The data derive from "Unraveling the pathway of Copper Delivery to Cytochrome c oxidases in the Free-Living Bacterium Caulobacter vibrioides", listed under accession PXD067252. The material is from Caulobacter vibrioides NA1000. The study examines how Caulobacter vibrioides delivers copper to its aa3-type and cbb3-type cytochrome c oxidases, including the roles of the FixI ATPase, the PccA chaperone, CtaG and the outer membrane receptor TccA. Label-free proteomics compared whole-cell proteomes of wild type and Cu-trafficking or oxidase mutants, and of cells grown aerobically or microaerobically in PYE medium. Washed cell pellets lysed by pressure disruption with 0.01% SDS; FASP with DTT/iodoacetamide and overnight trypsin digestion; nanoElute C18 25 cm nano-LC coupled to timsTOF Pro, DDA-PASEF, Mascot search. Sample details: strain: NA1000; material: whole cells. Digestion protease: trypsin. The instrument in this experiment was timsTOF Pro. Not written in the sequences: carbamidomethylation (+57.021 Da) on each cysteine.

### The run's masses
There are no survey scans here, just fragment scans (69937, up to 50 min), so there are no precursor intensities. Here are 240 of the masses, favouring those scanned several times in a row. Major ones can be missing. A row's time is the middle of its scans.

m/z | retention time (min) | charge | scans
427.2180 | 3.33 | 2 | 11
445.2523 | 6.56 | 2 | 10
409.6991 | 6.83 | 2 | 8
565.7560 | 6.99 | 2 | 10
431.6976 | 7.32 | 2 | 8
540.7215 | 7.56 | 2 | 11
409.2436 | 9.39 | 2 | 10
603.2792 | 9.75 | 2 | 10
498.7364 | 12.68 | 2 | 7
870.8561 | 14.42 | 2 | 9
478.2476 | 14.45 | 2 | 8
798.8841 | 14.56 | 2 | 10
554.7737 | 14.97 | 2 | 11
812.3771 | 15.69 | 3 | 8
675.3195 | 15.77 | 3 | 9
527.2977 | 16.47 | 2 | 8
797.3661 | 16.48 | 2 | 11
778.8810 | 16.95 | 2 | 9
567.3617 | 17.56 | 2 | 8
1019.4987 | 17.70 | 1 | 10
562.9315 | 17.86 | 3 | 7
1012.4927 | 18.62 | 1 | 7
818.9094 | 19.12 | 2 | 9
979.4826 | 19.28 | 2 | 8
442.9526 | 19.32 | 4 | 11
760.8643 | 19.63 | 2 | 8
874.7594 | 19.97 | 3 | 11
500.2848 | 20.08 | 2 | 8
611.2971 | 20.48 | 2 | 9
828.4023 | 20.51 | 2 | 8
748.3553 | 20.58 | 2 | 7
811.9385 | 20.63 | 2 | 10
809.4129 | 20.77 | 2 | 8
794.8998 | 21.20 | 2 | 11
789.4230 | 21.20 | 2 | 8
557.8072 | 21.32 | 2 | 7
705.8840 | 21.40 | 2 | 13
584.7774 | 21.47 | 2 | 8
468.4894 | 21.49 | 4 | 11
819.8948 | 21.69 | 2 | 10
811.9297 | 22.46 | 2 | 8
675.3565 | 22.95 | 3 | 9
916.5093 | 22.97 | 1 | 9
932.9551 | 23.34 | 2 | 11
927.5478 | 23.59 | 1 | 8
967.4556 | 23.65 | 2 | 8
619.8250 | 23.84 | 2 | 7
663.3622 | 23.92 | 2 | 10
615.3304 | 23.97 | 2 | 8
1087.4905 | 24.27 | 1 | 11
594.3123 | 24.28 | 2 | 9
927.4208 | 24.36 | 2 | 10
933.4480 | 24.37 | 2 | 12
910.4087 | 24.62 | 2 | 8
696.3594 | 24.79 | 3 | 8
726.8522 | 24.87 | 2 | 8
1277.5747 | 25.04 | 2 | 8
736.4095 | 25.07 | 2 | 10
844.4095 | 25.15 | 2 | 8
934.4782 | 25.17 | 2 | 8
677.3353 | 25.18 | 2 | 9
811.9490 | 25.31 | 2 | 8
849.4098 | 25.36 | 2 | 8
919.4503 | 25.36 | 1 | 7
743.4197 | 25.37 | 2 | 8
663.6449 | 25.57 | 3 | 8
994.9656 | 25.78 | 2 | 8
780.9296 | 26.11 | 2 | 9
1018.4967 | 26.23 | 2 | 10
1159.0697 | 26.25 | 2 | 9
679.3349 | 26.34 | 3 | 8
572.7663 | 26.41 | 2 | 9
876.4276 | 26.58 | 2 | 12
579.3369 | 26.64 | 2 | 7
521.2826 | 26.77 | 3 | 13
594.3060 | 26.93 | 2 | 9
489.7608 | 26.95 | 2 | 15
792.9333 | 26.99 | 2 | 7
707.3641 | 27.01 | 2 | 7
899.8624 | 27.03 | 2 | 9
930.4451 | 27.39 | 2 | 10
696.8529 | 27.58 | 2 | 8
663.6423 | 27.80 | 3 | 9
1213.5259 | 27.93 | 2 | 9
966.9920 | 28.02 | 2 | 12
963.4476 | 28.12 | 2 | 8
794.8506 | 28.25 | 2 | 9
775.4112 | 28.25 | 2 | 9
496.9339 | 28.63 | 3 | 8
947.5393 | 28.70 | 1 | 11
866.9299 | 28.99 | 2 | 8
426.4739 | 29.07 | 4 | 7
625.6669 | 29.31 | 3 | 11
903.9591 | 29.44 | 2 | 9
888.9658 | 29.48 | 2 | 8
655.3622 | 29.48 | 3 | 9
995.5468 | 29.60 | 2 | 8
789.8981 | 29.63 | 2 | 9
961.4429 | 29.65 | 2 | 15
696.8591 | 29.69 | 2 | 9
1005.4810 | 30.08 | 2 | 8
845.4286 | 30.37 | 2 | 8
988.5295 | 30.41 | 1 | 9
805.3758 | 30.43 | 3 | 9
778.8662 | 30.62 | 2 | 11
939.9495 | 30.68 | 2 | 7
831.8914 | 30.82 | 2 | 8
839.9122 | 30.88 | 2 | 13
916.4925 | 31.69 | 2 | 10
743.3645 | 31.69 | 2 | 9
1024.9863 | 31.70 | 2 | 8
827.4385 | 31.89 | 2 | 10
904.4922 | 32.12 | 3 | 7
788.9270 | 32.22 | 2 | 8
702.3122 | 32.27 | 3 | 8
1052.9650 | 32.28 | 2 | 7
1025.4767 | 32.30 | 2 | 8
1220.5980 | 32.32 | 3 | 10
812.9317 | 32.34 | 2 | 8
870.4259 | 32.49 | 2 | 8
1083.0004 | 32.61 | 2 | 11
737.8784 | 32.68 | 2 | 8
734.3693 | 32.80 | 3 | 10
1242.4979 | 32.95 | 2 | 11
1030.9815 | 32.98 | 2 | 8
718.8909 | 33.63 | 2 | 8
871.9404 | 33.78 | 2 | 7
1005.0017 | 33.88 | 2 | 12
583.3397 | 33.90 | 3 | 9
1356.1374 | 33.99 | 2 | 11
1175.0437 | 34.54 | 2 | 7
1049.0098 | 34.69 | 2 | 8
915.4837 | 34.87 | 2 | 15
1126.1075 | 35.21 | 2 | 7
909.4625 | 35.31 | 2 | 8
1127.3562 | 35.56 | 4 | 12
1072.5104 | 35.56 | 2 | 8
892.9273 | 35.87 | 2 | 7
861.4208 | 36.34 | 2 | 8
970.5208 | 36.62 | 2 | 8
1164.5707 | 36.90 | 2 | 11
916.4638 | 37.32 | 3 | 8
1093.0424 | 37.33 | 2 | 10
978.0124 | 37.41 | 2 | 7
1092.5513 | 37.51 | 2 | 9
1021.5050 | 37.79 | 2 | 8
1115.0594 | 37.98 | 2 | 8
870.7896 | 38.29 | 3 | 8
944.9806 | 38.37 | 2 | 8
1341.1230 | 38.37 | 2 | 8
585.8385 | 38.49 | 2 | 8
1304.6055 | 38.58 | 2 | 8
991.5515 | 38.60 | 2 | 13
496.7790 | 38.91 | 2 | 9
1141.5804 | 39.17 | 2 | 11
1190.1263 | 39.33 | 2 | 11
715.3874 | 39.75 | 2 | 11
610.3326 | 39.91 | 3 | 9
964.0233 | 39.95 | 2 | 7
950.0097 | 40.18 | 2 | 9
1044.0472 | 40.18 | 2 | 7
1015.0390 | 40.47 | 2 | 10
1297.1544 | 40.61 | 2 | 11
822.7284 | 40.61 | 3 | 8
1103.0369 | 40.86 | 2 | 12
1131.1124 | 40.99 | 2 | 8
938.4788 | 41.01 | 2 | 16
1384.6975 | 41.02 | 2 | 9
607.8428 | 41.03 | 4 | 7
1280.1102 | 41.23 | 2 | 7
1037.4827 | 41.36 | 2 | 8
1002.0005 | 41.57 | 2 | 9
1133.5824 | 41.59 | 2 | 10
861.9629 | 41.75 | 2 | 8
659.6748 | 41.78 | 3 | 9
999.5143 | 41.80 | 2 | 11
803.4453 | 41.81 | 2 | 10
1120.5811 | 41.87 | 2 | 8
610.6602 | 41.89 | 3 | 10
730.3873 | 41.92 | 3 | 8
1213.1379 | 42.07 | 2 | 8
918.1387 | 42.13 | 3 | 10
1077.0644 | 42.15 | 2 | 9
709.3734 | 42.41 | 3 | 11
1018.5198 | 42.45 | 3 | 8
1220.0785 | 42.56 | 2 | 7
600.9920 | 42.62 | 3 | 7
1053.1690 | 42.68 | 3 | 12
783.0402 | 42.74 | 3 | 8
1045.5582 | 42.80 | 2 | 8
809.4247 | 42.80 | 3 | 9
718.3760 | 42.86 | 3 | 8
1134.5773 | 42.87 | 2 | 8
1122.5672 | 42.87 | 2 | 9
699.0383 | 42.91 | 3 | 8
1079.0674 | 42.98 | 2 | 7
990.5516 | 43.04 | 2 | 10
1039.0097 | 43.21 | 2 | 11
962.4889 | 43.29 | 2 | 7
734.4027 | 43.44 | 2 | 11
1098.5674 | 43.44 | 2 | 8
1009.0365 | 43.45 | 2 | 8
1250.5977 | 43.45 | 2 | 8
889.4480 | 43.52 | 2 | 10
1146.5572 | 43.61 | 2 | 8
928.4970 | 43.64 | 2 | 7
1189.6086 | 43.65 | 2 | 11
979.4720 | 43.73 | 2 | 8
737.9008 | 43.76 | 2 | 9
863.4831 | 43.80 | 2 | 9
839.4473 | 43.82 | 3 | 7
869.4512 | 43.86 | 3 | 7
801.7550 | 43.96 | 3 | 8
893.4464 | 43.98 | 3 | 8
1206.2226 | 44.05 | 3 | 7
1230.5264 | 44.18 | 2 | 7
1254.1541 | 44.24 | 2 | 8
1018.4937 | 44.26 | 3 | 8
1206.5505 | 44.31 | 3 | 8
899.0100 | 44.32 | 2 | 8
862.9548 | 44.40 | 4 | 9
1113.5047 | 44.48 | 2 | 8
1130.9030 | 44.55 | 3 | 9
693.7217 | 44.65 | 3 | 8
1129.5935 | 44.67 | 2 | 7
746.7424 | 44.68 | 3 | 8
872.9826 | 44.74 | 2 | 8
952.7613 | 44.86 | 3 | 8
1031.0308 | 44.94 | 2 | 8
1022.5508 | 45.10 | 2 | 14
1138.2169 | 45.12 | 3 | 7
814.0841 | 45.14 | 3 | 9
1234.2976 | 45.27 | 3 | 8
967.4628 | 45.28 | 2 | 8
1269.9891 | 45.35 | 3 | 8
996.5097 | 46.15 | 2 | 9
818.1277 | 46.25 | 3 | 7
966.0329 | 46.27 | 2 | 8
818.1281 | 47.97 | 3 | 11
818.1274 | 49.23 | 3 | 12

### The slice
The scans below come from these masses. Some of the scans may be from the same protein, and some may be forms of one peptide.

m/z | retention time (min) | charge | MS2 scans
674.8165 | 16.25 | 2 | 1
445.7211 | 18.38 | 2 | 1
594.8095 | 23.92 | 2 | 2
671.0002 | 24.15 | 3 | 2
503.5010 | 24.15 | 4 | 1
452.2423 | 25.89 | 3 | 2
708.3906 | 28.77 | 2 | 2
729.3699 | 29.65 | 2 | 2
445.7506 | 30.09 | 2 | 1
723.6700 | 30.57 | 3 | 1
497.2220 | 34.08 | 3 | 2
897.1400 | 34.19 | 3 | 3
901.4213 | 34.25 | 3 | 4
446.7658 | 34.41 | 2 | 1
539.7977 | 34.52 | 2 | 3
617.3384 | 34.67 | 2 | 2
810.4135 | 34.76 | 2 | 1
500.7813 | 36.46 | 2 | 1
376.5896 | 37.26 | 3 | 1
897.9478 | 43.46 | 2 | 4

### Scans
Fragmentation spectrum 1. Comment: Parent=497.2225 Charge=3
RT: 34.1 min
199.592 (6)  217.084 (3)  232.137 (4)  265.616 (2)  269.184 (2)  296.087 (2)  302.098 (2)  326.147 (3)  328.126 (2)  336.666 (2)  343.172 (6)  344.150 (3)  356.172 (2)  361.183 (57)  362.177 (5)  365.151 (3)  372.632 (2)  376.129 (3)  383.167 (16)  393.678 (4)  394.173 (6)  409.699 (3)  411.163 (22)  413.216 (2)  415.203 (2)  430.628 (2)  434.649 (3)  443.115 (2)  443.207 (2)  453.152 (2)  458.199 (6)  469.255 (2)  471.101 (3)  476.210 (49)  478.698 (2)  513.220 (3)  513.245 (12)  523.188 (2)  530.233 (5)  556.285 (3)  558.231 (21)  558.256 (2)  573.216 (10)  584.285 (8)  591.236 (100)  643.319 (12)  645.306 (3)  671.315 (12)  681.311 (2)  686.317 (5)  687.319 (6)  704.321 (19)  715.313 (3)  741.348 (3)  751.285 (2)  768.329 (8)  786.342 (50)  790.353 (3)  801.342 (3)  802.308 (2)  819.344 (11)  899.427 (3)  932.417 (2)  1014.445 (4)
Fragment assignments: y(2) at 232.137; int(DEG) at 302.098; y(3)-18 at 343.172; int(AHF) at 356.172; y(3) at 361.183; a(4) at 383.167; b(7)^2+ at 393.678; b(4) at 411.163; int(SAHF) at 443.207; y(4)-18 at 458.199; int(AHFL) at 469.255; y(4) at 476.210; int(HFLD) at 513.245; a(5) at 530.233; b(5) at 558.231; y(5) at 591.236; a(6) at 643.319; b(6) at 671.315; y(6) at 704.321; b(7)-18 at 768.329; b(7) at 786.342; y(7)-18 at 801.342; y(7) at 819.344; b(8) at 899.427; b(9) at 1014.445
First choice: DSAHFLDLDDEGR 99%

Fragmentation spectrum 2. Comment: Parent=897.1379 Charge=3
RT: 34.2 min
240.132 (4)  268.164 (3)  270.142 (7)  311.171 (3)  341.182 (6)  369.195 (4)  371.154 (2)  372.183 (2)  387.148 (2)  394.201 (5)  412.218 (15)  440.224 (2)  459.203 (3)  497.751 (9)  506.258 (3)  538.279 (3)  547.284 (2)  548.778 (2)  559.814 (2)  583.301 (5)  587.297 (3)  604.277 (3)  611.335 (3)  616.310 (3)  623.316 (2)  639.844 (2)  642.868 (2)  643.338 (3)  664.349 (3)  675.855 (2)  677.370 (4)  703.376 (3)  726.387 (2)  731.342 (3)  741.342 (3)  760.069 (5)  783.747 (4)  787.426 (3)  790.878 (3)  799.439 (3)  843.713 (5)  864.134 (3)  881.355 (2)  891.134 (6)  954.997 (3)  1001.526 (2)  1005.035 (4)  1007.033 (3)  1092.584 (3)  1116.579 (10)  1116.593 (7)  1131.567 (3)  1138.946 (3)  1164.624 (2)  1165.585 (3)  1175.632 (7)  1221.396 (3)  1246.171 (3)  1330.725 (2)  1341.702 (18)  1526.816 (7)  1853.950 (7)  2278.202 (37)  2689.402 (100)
Fragment assignments: int(PVA) at 268.164; b(3) at 270.142; int(PAAA) at 311.171; b(4) at 341.182; y(3) at 369.195; b(5)-18 at 394.201; b(5) at 412.218; y(4) at 506.258; int(PETIAV) at 611.335; prec-18^3+ at 891.134; y(9)-18 at 1001.526; y(20)^2+ at 1005.035; y(10) at 1116.593; y(26)^2+ at 1246.171; b(15)-18 at 1330.725; y(13) at 1341.702; y(23) at 2278.202; prec at 2689.402
First choice: TPAAAPTATDPVAIAGPAPETIAVHGHR 90%

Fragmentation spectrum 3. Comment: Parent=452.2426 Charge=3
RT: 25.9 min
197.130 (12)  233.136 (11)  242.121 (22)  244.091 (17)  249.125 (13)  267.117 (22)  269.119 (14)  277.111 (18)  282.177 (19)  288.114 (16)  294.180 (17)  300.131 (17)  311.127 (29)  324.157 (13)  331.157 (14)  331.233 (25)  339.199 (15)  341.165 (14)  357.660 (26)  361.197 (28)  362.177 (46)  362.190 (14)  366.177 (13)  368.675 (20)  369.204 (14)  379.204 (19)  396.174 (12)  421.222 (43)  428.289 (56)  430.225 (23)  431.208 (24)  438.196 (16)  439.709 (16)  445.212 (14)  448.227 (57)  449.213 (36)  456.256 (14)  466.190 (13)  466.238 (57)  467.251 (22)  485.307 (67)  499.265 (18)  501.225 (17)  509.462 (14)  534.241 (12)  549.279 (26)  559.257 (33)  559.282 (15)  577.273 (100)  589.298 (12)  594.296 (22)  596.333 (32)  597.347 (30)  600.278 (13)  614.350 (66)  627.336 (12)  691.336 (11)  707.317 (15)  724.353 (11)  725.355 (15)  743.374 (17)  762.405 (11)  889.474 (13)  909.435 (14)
Fragment assignments: y(3) at 331.233; int(GPLA) at 339.199; b(3)-18 at 361.197; b(3)-17 at 362.177; b(3) at 379.204; y(4) at 428.289; b(4)-18 at 448.227; b(4)-17 at 449.213; b(4) at 466.238; y(5) at 485.307; b(5)-17 at 577.273; b(5) at 594.296; y(6)-18 at 596.333; y(6) at 614.350; y(8) at 889.474
First choice: QIHSQFEGPLAK 99%

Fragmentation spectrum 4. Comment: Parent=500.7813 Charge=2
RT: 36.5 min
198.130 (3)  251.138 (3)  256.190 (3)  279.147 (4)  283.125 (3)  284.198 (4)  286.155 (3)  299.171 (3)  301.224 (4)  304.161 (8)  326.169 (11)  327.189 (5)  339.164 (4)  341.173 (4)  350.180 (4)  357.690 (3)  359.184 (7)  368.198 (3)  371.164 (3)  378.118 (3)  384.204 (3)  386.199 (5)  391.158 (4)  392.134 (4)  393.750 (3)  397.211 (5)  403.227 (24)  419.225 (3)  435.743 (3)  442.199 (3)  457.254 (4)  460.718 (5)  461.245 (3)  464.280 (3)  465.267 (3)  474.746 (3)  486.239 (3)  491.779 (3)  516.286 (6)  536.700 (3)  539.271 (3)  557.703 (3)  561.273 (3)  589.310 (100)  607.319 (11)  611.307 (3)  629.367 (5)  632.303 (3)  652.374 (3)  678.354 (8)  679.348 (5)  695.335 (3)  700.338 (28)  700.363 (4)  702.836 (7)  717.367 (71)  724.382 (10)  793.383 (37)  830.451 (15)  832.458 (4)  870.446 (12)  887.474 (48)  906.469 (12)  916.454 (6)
Fragment assignments: b(3) at 284.198; y(2)-18 at 286.155; int(GLQ) at 299.171; y(2) at 304.161; y(5)-18^2+ at 350.180; y(5)^2+ at 359.184; y(3)-17 at 386.199; y(3) at 403.227; prec-18^2+ at 491.779; y(4) at 589.310; y(5)-17 at 700.338; y(5) at 717.367; y(6) at 830.451; y(7)-17 at 870.446; y(7) at 887.474
First choice: LGLQWVER 99%

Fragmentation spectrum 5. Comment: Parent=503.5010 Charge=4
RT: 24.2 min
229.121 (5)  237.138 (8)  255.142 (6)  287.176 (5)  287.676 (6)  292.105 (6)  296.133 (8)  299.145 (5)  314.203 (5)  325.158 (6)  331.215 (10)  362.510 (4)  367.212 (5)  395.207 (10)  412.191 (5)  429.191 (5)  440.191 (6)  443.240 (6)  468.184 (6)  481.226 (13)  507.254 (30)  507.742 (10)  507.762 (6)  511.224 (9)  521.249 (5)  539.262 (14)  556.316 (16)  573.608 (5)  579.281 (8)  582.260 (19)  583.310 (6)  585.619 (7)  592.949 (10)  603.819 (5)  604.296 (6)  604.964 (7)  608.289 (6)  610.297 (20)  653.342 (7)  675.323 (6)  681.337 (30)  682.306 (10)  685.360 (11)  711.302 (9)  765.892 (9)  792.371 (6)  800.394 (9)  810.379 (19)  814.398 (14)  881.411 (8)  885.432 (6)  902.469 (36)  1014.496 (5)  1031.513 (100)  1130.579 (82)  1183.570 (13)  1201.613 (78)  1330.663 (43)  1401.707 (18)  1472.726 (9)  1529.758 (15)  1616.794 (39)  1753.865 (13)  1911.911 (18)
Fragment assignments: y(4)^2+ at 287.176; int(TGH) at 296.133; y(2) at 331.215; a(4) at 367.212; b(4) at 395.207; y(3)-17 at 443.240; y(8)-18^2+ at 507.254; y(8)-17^2+ at 507.742; b(6)-18 at 521.249; b(6) at 539.262; y(4)-17 at 556.316; y(17)^3+ at 604.296; b(7) at 610.297; a(8) at 653.342; b(8) at 681.337; y(5)-17 at 685.360; b(9)-18 at 792.371; y(15)-17^2+ at 800.394; b(9) at 810.379; y(6)-17 at 814.398; b(10) at 881.411; y(7)-17 at 885.432; y(7) at 902.469; y(8)-17 at 1014.496; y(8) at 1031.513; y(9) at 1130.579; y(10) at 1201.613; y(11) at 1330.663; y(12) at 1401.707; y(13) at 1472.726; y(14) at 1529.758; y(15) at 1616.794; y(16) at 1753.865; y(18) at 1911.911
First choice: VTGHSGAAEAVEAEELERR 99%

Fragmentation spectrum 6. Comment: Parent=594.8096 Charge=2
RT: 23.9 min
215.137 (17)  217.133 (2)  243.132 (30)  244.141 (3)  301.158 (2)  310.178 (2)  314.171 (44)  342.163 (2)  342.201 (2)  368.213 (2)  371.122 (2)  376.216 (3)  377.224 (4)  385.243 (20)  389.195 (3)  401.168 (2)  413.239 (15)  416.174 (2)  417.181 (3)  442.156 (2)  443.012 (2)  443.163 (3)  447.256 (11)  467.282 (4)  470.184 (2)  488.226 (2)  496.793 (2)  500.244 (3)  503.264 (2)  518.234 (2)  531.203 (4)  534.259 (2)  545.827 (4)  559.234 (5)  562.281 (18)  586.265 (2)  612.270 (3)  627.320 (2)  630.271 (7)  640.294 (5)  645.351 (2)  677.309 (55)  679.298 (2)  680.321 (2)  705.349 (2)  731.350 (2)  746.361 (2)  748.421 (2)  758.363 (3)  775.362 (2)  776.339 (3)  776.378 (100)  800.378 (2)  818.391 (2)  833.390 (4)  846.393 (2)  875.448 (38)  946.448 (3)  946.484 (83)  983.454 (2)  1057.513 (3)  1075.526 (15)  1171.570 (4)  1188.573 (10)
Fragment assignments: a(2) at 215.137; b(2) at 243.132; b(3) at 314.171; y(4) at 376.216; a(4) at 385.243; int(VDDA) at 401.168; b(4) at 413.239; y(5) at 447.256; y(6) at 562.281; y(7) at 677.309; y(8)-18 at 758.363; y(8) at 776.378; y(9) at 875.448; y(10) at 946.484; y(11)-18 at 1057.513; y(11) at 1075.526
First choice: LEAVVDDASAAK 99%

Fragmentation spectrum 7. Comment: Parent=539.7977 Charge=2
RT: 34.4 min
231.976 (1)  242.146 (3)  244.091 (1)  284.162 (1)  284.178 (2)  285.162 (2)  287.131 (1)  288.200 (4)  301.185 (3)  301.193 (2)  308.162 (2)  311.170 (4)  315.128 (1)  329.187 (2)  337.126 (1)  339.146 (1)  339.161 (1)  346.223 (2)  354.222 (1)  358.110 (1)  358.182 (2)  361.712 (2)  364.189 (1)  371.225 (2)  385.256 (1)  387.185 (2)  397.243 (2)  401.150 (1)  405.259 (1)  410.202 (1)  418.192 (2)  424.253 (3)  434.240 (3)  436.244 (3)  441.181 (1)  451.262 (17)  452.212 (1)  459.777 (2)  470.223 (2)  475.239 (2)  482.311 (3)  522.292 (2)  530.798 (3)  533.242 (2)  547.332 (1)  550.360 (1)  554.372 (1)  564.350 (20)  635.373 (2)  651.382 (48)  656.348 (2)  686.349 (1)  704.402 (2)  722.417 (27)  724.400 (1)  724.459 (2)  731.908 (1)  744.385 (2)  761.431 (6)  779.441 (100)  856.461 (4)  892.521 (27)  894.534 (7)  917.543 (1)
Fragment assignments: y(2) at 288.200; b(4)-18 at 339.161; y(6)^2+ at 361.712; b(5)-18 at 410.202; y(3)-17 at 434.240; y(3) at 451.262; prec-18^2+ at 530.798; y(4)-17 at 547.332; y(4) at 564.350; y(5) at 651.382; y(6)-18 at 704.402; y(6) at 722.417; y(7)-18 at 761.431; y(7) at 779.441; y(8) at 892.521
First choice: GELGASIYLR 99%

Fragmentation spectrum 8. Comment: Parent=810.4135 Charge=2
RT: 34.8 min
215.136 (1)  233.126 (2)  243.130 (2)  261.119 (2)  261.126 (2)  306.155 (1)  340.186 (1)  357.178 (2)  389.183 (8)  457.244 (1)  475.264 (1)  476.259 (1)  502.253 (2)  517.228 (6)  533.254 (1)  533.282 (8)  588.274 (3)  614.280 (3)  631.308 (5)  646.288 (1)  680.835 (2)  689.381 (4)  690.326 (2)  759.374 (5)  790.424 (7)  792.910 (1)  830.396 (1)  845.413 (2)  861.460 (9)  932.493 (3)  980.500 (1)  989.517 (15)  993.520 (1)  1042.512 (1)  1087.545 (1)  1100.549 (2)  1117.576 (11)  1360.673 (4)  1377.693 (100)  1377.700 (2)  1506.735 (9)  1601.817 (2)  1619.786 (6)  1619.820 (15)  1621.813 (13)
Fragment assignments: a(2) at 215.136; b(2) at 243.130; y(2) at 306.155; b(3) at 340.186; int(PYQ) at 389.183; y(4) at 476.259; y(5) at 533.282; int(PYQGAA) at 588.274; b(5)-17 at 614.280; b(5) at 631.308; y(14)-17^2+ at 680.835; y(7) at 689.381; b(7) at 759.374; y(8) at 790.424; b(8) at 830.396; y(9) at 861.460; y(10) at 932.493; y(11) at 989.517; b(11) at 1087.545; y(12)-17 at 1100.549; y(12) at 1117.576; y(14)-17 at 1360.673; y(14) at 1377.693; y(15) at 1506.735; prec at 1619.820
First choice: IEPYQGAATGVGGIMR 99%

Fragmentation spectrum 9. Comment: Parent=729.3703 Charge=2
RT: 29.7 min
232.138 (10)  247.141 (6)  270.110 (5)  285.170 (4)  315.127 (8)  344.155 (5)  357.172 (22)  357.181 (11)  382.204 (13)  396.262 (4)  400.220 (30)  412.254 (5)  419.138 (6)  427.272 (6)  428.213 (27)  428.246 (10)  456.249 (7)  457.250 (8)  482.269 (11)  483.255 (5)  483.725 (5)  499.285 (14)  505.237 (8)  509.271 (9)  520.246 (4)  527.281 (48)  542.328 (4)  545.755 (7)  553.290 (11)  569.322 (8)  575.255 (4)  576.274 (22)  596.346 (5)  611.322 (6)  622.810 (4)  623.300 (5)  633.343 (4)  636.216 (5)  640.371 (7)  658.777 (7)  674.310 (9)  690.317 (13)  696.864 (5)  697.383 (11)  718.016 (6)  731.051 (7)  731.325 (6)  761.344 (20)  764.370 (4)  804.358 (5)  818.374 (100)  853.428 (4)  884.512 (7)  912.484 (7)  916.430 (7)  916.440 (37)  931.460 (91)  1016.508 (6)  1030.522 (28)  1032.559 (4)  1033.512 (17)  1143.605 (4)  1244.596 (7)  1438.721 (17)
Fragment assignments: y(2) at 232.138; b(4) at 315.127; int(ANAS) at 344.155; a(5) at 400.220; b(5) at 428.213; a(6) at 499.285; y(5) at 505.237; b(6)-18 at 509.271; b(6) at 527.281; y(6) at 576.274; b(7) at 640.371; y(7) at 690.317; b(8) at 697.383; y(8) at 761.344; y(9) at 818.374; y(10) at 931.460; y(11) at 1030.522; y(12) at 1143.605
First choice: AGADLVIGANASADGR 99%

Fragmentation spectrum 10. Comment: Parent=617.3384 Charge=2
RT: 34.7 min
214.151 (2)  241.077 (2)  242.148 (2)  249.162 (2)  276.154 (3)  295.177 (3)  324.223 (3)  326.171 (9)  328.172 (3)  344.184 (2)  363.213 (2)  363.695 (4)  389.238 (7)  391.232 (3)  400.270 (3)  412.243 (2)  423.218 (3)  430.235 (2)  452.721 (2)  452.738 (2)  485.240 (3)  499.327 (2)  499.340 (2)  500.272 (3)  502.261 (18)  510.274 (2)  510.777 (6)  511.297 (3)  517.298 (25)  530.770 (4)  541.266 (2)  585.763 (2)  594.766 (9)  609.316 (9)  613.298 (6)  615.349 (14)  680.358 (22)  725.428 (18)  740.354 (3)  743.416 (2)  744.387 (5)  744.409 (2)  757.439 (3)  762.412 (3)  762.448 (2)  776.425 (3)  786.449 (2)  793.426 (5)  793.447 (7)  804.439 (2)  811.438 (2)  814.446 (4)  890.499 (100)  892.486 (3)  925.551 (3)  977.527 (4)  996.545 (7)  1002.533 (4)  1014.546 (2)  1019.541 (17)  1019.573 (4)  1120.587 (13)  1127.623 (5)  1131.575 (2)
Fragment assignments: int(QL) at 242.148; y(2) at 276.154; b(3)-18 at 326.171; b(3) at 344.184; y(3) at 389.238; y(4)-17 at 500.272; y(8)^2+ at 510.274; y(4) at 517.298; int(PLYQL) at 615.349; y(5) at 680.358; y(6)-17 at 776.425; y(6) at 793.447; y(7) at 890.499; y(8) at 1019.541; y(9) at 1120.587
First choice: LTEPLYQLEK 99%

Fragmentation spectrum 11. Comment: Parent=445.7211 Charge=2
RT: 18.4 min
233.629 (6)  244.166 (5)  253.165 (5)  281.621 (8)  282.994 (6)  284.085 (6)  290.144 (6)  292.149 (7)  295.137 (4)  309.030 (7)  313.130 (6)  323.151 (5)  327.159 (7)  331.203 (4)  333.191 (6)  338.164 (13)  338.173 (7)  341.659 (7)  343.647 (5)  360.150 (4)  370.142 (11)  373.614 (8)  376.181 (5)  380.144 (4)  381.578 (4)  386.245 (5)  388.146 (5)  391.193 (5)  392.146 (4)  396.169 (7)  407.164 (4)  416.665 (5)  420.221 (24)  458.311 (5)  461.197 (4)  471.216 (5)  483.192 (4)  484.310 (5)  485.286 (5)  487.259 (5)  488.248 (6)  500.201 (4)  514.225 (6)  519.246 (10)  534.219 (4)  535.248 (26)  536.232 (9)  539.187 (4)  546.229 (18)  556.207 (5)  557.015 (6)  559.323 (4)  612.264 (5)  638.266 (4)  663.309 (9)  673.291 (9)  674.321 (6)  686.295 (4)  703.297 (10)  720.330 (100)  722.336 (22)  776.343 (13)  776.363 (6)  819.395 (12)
Fragment assignments: y(5)-18^2+ at 323.151; y(2) at 333.191; int(GQDS) at 388.146; y(3) at 420.221; b(5) at 471.216; y(4) at 535.248; y(5) at 663.309; y(6)-17 at 703.297; y(6) at 720.330; y(7) at 819.395
First choice: AVGQDSWK 99%

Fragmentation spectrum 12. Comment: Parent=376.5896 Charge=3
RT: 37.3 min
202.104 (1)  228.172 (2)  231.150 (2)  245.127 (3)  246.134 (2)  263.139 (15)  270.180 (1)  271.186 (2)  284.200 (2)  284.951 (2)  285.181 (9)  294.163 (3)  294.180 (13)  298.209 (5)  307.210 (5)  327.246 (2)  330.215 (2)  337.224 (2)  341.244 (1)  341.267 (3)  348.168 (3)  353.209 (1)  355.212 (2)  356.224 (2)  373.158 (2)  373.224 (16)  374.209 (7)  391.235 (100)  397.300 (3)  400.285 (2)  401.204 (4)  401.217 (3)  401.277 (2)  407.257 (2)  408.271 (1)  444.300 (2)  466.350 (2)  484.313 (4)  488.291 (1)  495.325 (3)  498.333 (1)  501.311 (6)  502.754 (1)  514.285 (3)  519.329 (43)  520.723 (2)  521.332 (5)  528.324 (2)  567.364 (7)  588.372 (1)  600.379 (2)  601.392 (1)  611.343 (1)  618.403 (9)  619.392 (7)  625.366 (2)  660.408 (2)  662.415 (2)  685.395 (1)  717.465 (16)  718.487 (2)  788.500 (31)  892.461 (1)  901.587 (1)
Fragment assignments: int(VK) at 228.172; int(PF) at 245.127; int(AVV) at 270.180; y(2) at 294.180; y(3)-18 at 373.224; y(3)-17 at 374.209; y(3) at 391.235; y(4) at 519.329; y(5) at 618.403; y(6) at 717.465; y(7) at 788.500; y(8) at 901.587
First choice: LIIAVVKPFK 99%

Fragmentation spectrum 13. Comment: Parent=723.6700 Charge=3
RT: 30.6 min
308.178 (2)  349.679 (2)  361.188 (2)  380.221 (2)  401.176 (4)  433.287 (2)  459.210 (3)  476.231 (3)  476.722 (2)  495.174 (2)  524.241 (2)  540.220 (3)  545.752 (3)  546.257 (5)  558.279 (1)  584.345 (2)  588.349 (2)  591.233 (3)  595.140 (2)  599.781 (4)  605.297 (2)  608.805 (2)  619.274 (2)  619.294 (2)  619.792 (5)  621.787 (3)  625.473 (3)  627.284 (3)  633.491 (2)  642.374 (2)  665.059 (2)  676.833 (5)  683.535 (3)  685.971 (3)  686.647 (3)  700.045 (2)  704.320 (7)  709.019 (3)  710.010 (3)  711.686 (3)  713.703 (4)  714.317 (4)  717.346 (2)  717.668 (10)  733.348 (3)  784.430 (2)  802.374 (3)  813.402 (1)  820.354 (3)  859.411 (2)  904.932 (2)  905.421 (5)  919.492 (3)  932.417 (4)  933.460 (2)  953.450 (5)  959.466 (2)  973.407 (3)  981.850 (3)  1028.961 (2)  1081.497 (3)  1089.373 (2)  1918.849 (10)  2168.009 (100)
Compared with scan 1, this peptide measures about 679.34 Da heavier. Shared peaks include scan 1's y(3), y(5) and y(6). Shifted by that mass, divided by the ion's charge: that scan's b(7)^2+ to 733.348 (b(13)^2+ here).
Fragment assignments: y(3) at 361.188; y(7)-18^2+ at 401.176; b(5) at 524.241; b(10)^2+ at 545.752; y(5) at 591.233; y(10)-18^2+ at 599.781; b(11)^2+ at 619.294; y(18)^3+ at 685.971; y(6) at 704.320; prec-18^3+ at 717.668; b(13)^2+ at 733.348; y(8) at 932.417; b(9) at 953.450; y(17) at 1918.849
First choice: IHGTDRDSAHFLDLDDEGR 90%

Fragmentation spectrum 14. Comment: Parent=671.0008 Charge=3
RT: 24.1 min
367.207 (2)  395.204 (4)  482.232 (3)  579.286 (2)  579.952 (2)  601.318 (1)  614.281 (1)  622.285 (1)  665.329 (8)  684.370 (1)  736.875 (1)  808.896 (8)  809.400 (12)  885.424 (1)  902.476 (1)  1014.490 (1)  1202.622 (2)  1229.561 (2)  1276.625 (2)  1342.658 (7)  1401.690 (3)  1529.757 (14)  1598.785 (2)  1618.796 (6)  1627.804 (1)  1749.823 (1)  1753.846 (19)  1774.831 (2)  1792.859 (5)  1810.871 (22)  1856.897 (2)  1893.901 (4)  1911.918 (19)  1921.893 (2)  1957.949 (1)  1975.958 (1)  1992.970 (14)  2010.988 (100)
Same neutral mass as scan 5, in a different charge state and at about the same time. Shared peaks include scan 5's b(4), y(7), y(12), y(14), y(16) and y(18).
Fragment assignments: a(4) at 367.207; b(4) at 395.204; b(5) at 482.232; y(10)^2+ at 601.318; prec-17^3+ at 665.329; y(5)-18 at 684.370; y(13)^2+ at 736.875; y(15)^2+ at 808.896; y(15)^2+ isotope at 809.400; y(7) at 902.476; y(8)-17 at 1014.490; y(12) at 1401.690; y(14) at 1529.757; y(15)-18 at 1598.785; y(16) at 1753.846; y(17)-18 at 1792.859; y(17) at 1810.871; y(18)-18 at 1893.901; y(18) at 1911.918; prec at 2010.988
First choice: VTGHSGAAEAVEAEELERR 99%

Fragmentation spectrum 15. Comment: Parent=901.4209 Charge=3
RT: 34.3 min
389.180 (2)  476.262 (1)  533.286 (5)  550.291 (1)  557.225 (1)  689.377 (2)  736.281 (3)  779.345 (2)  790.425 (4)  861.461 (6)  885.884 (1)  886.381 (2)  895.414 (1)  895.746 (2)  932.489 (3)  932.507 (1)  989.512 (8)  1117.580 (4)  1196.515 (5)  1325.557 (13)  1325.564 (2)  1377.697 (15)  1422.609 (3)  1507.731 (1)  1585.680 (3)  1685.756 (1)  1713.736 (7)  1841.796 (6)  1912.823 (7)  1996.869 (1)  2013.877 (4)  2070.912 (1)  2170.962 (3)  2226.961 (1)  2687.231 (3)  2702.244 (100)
Compared with scan 8, the neutral mass is about 1082.43 Da heavier. Recurring here: scan 8's y(5), y(7), y(8), y(9), y(10), y(11), y(12) and y(14). Moved by the same mass: scan 8's b(2) to 1325.557 (b(11) here), b(3) to 1422.609 (b(12) here), b(5) to 1713.736 (b(14) here), b(7) to 1841.796 (b(16) here), b(8) to 1912.823 (b(17) here).
Fragment assignments: int(PYQ) at 389.180; y(4) at 476.262; y(5) at 533.286; y(12)-18^2+ at 550.291; y(7) at 689.377; b(6) at 736.281; y(8) at 790.425; y(9) at 861.461; b(15)^2+ at 885.884; b(15)^2+ isotope at 886.381; prec-18^3+ at 895.414; prec-17^3+ at 895.746; y(10) at 932.507; y(11) at 989.512; y(12) at 1117.580; b(10) at 1196.515; b(11) at 1325.557; y(14) at 1377.697; b(12) at 1422.609; b(13) at 1585.680; b(14) at 1713.736; b(16) at 1841.796; b(17) at 1912.823; b(18) at 2013.877; b(19) at 2070.912; prec at 2702.244
First choice: MESHNHPSYIEPYQGAATGVGGIMR 99%

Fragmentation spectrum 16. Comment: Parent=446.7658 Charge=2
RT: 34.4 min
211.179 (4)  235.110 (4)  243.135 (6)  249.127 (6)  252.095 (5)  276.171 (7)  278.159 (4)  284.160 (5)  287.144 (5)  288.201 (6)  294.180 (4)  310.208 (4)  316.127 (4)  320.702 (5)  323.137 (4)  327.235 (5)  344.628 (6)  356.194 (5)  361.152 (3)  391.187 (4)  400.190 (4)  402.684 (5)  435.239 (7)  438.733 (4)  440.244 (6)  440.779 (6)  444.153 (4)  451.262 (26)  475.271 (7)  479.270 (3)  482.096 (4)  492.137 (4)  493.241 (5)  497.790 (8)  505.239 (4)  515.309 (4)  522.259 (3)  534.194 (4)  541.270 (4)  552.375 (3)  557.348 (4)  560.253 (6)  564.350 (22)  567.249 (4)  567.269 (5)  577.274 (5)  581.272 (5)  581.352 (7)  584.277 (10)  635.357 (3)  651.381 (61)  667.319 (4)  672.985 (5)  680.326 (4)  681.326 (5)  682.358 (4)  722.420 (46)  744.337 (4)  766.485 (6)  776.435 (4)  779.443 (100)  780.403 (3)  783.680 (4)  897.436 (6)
Relative to scan 7, this peptide measures about 186.06 Da lighter. Recurring here: scan 7's y(2), y(3), y(4), y(5), y(6) and y(7).
Fragment assignments: y(2) at 288.201; y(3) at 451.262; y(4) at 564.350; y(5) at 651.381; y(6) at 722.420; y(7) at 779.443
First choice: LGASIYLR 99%

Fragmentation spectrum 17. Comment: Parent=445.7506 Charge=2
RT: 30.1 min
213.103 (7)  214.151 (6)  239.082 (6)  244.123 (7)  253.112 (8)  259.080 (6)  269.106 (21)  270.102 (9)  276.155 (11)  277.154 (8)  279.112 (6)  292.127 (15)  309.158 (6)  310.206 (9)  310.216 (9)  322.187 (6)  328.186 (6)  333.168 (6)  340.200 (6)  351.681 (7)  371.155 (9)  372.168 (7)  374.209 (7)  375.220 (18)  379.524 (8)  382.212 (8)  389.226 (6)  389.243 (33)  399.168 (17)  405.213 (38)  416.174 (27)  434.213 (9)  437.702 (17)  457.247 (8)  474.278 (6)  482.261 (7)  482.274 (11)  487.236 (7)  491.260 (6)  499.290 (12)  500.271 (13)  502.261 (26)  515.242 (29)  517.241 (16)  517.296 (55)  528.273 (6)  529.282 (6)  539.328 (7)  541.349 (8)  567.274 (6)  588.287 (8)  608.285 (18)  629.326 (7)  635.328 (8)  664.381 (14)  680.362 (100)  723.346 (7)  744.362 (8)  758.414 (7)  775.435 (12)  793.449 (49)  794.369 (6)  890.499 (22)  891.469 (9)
Against scan 10, the neutral mass is about 343.18 Da lighter. Shared peaks include scan 10's y(2), y(3), y(4), y(5) and y(6).
Fragment assignments: y(2) at 276.155; b(3) at 374.209; y(3) at 389.243; int(LYQ) at 405.213; y(4)-18 at 499.290; y(4)-17 at 500.271; b(4) at 502.261; y(4) at 517.296; y(5) at 680.362; y(6)-18 at 775.435; y(6) at 793.449; prec at 890.499
First choice: PLYQLEK 99%

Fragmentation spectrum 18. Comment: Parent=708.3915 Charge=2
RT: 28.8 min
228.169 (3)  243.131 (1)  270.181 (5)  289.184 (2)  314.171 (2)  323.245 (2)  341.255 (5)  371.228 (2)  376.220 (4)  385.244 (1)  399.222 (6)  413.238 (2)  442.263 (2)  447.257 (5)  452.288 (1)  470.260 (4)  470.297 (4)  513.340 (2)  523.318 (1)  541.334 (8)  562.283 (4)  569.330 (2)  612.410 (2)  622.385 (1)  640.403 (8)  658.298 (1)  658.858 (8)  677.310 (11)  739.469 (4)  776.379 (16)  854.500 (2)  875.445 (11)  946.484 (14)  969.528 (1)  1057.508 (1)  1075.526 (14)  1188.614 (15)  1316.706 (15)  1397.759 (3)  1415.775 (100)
Relative to scan 6, this peptide measures about 227.16 Da heavier. Recurring here: scan 6's y(4), y(5), y(6), y(7), y(8), y(9), y(10) and y(11). Shifted by that mass: that scan's b(2) to 470.297 (b(4) here), b(3) to 541.334 (b(5) here), b(4) to 640.403 (b(6) here).
Fragment assignments: b(2) at 228.169; int(AVV) at 270.181; y(3) at 289.184; int(LEA) at 314.171; b(3)-18 at 323.245; b(3) at 341.255; int(KLE) at 371.228; y(4) at 376.220; int(EAVV) at 399.222; int(LEAV) at 413.238; int(KLEA) at 442.263; y(5) at 447.257; b(4)-18 at 452.288; b(4) at 470.297; a(5) at 513.340; b(5) at 541.334; y(6) at 562.283; a(6) at 612.410; b(6) at 640.403; y(13)^2+ at 658.858; y(7) at 677.310; b(7) at 739.469; y(8) at 776.379; b(8) at 854.500; y(9) at 875.445; y(10) at 946.484; b(9) at 969.528; y(11)-18 at 1057.508; y(11) at 1075.526; y(12) at 1188.614; y(13) at 1316.706; prec at 1415.775
First choice: VKLEAVVDDASAAK 99%

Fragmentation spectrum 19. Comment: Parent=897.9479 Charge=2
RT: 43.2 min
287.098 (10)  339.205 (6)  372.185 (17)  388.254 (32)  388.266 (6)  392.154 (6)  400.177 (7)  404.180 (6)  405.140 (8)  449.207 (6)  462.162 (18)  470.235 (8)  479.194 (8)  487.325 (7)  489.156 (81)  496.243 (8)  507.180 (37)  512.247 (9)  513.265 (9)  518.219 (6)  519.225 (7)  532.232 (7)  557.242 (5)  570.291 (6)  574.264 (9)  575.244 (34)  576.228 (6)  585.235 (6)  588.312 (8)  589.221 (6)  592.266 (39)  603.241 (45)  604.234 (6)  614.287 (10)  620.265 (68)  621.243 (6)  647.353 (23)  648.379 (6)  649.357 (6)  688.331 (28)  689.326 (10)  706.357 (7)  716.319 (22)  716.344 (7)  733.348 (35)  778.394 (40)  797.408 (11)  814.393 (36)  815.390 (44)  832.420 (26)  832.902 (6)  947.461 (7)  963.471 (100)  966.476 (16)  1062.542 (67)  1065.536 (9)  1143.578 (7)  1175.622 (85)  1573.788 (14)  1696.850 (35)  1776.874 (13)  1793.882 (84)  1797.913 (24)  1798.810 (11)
Fragment assignments: int(N[+0.9840]GN) at 287.098; y(4) at 388.254; y(5) at 487.325; b(5) at 507.180; y(11)^2+ at 588.312; a(6) at 592.266; b(6)-17 at 603.241; b(6) at 620.265; y(6) at 647.353; b(7)-17 at 716.319; b(7) at 733.348; y(7) at 778.394; b(8)-17 at 815.390; b(8) at 832.420; y(9) at 963.471; y(10) at 1062.542; y(11) at 1175.622
First choice: GYN[+0.9840]GNILVNAMCVGLAK 60% / GYNGN[+0.9840]ILVNAMCVGLAK 40%

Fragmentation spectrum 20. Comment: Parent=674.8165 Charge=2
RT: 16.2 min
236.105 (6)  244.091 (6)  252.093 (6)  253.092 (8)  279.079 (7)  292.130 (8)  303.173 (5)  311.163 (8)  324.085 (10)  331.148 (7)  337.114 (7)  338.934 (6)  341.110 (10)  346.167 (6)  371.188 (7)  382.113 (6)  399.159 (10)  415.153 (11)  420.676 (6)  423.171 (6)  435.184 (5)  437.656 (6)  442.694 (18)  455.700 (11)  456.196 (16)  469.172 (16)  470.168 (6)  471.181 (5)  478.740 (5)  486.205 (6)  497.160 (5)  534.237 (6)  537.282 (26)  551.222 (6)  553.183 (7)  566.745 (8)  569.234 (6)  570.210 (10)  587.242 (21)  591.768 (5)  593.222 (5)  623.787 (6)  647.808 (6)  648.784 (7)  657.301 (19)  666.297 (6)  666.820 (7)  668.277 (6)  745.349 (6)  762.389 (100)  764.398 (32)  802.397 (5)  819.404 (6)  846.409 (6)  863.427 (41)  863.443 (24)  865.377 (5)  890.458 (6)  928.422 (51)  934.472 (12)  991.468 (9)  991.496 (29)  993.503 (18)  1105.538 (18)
Fragment assignments: b(2) at 244.091; int(YQ) at 292.130; y(2) at 303.173; b(3)-17 at 341.110; b(4) at 415.153; b(5)-17 at 469.172; y(4) at 537.282; b(6)-18 at 569.234; b(6)-17 at 570.210; b(6) at 587.242; prec-17^2+ at 666.297; y(6)-17 at 745.349; y(6) at 762.389; y(7)-17 at 846.409; y(7) at 863.443; b(9)-18 at 865.377; y(8) at 934.472; y(9) at 991.496; y(10) at 1105.538
First choice: DQNGATPQAYQR 99%

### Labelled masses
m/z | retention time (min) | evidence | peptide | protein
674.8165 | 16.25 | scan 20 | DQNGATPQAYQR | TonB-dependent outer membrane receptor (A0A0H3C874)
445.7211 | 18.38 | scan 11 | AVGQDSWK | Zinc dependent phospholipase C/S1-P1 nuclease-family protein (A0A0H3C6P5)
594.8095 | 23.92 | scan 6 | LEAVVDDASAAK | glnK
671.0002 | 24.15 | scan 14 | VTGHSGAAEAVEAEELERR | Ferrous iron transport protein A (A0A0H3C4I3)
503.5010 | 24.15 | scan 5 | VTGHSGAAEAVEAEELERR | Ferrous iron transport protein A (A0A0H3C4I3)
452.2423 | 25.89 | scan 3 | QIHSQFEGPLAK | Zinc dependent phospholipase C/S1-P1 nuclease-family protein (A0A0H3C6P5)
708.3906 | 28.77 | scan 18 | VKLEAVVDDASAAK | glnK
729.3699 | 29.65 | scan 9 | AGADLVIGANASADGR | YjgP/YjgQ family membrane permease (A0A0H3C5Z4)
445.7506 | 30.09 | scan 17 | PLYQLEK | Zinc dependent phospholipase C/S1-P1 nuclease-family protein (A0A0H3C6P5)
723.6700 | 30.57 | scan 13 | IHGTDRDSAHFLDLDDEGR | Zinc dependent phospholipase C/S1-P1 nuclease-family protein (A0A0H3C6P5)
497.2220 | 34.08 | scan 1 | DSAHFLDLDDEGR | Zinc dependent phospholipase C/S1-P1 nuclease-family protein (A0A0H3C6P5)
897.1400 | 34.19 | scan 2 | TPAAAPTATDPVAIAGPAPETIAVHGHR | Zinc-finger domain protein (A0A0H3C5C9)
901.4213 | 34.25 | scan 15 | MESHNHPSYIEPYQGAATGVGGIMR | purL
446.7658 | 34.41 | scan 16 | LGASIYLR | purL
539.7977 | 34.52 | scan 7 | GELGASIYLR | purL
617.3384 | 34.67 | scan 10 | LTEPLYQLEK | Zinc dependent phospholipase C/S1-P1 nuclease-family protein (A0A0H3C6P5)
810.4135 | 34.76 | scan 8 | IEPYQGAATGVGGIMR | purL
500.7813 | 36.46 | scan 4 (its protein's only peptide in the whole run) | LGLQWVER | Urease accessory protein UreH-like transmembrane domain-containing protein (A0A0H3C6I5) (rests on one peptide)
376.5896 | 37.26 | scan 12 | LIIAVVKPFK | glnK
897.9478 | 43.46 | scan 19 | GYN[+0.9840]GNILVNAMCVGLAK (site uncertain) | purL

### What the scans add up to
- Scans 1, 3, 10, 11, 13 and 17: 6 peptides of Zinc dependent phospholipase C/S1-P1 nuclease-family protein (CCNA_01183, A0A0H3C6P5). These scans cover residues 75-93, 118-125, 218-229 and 265-274 of its 342 residues.
- Scans 6, 12 and 18: 3 peptides of Nitrogen regulatory protein P-II (glnK, A0A0H3C7U8). These scans cover residues 3-12 and 59-72 of its 112 residues.
- Scans 7, 8, 15, 16 and 19: 5 peptides of Phosphoribosylformylglycinamidine synthase subunit PurL (purL, Q9A5F0). These scans cover residues 95-119, 177-193 and 586-595 of its 739 residues.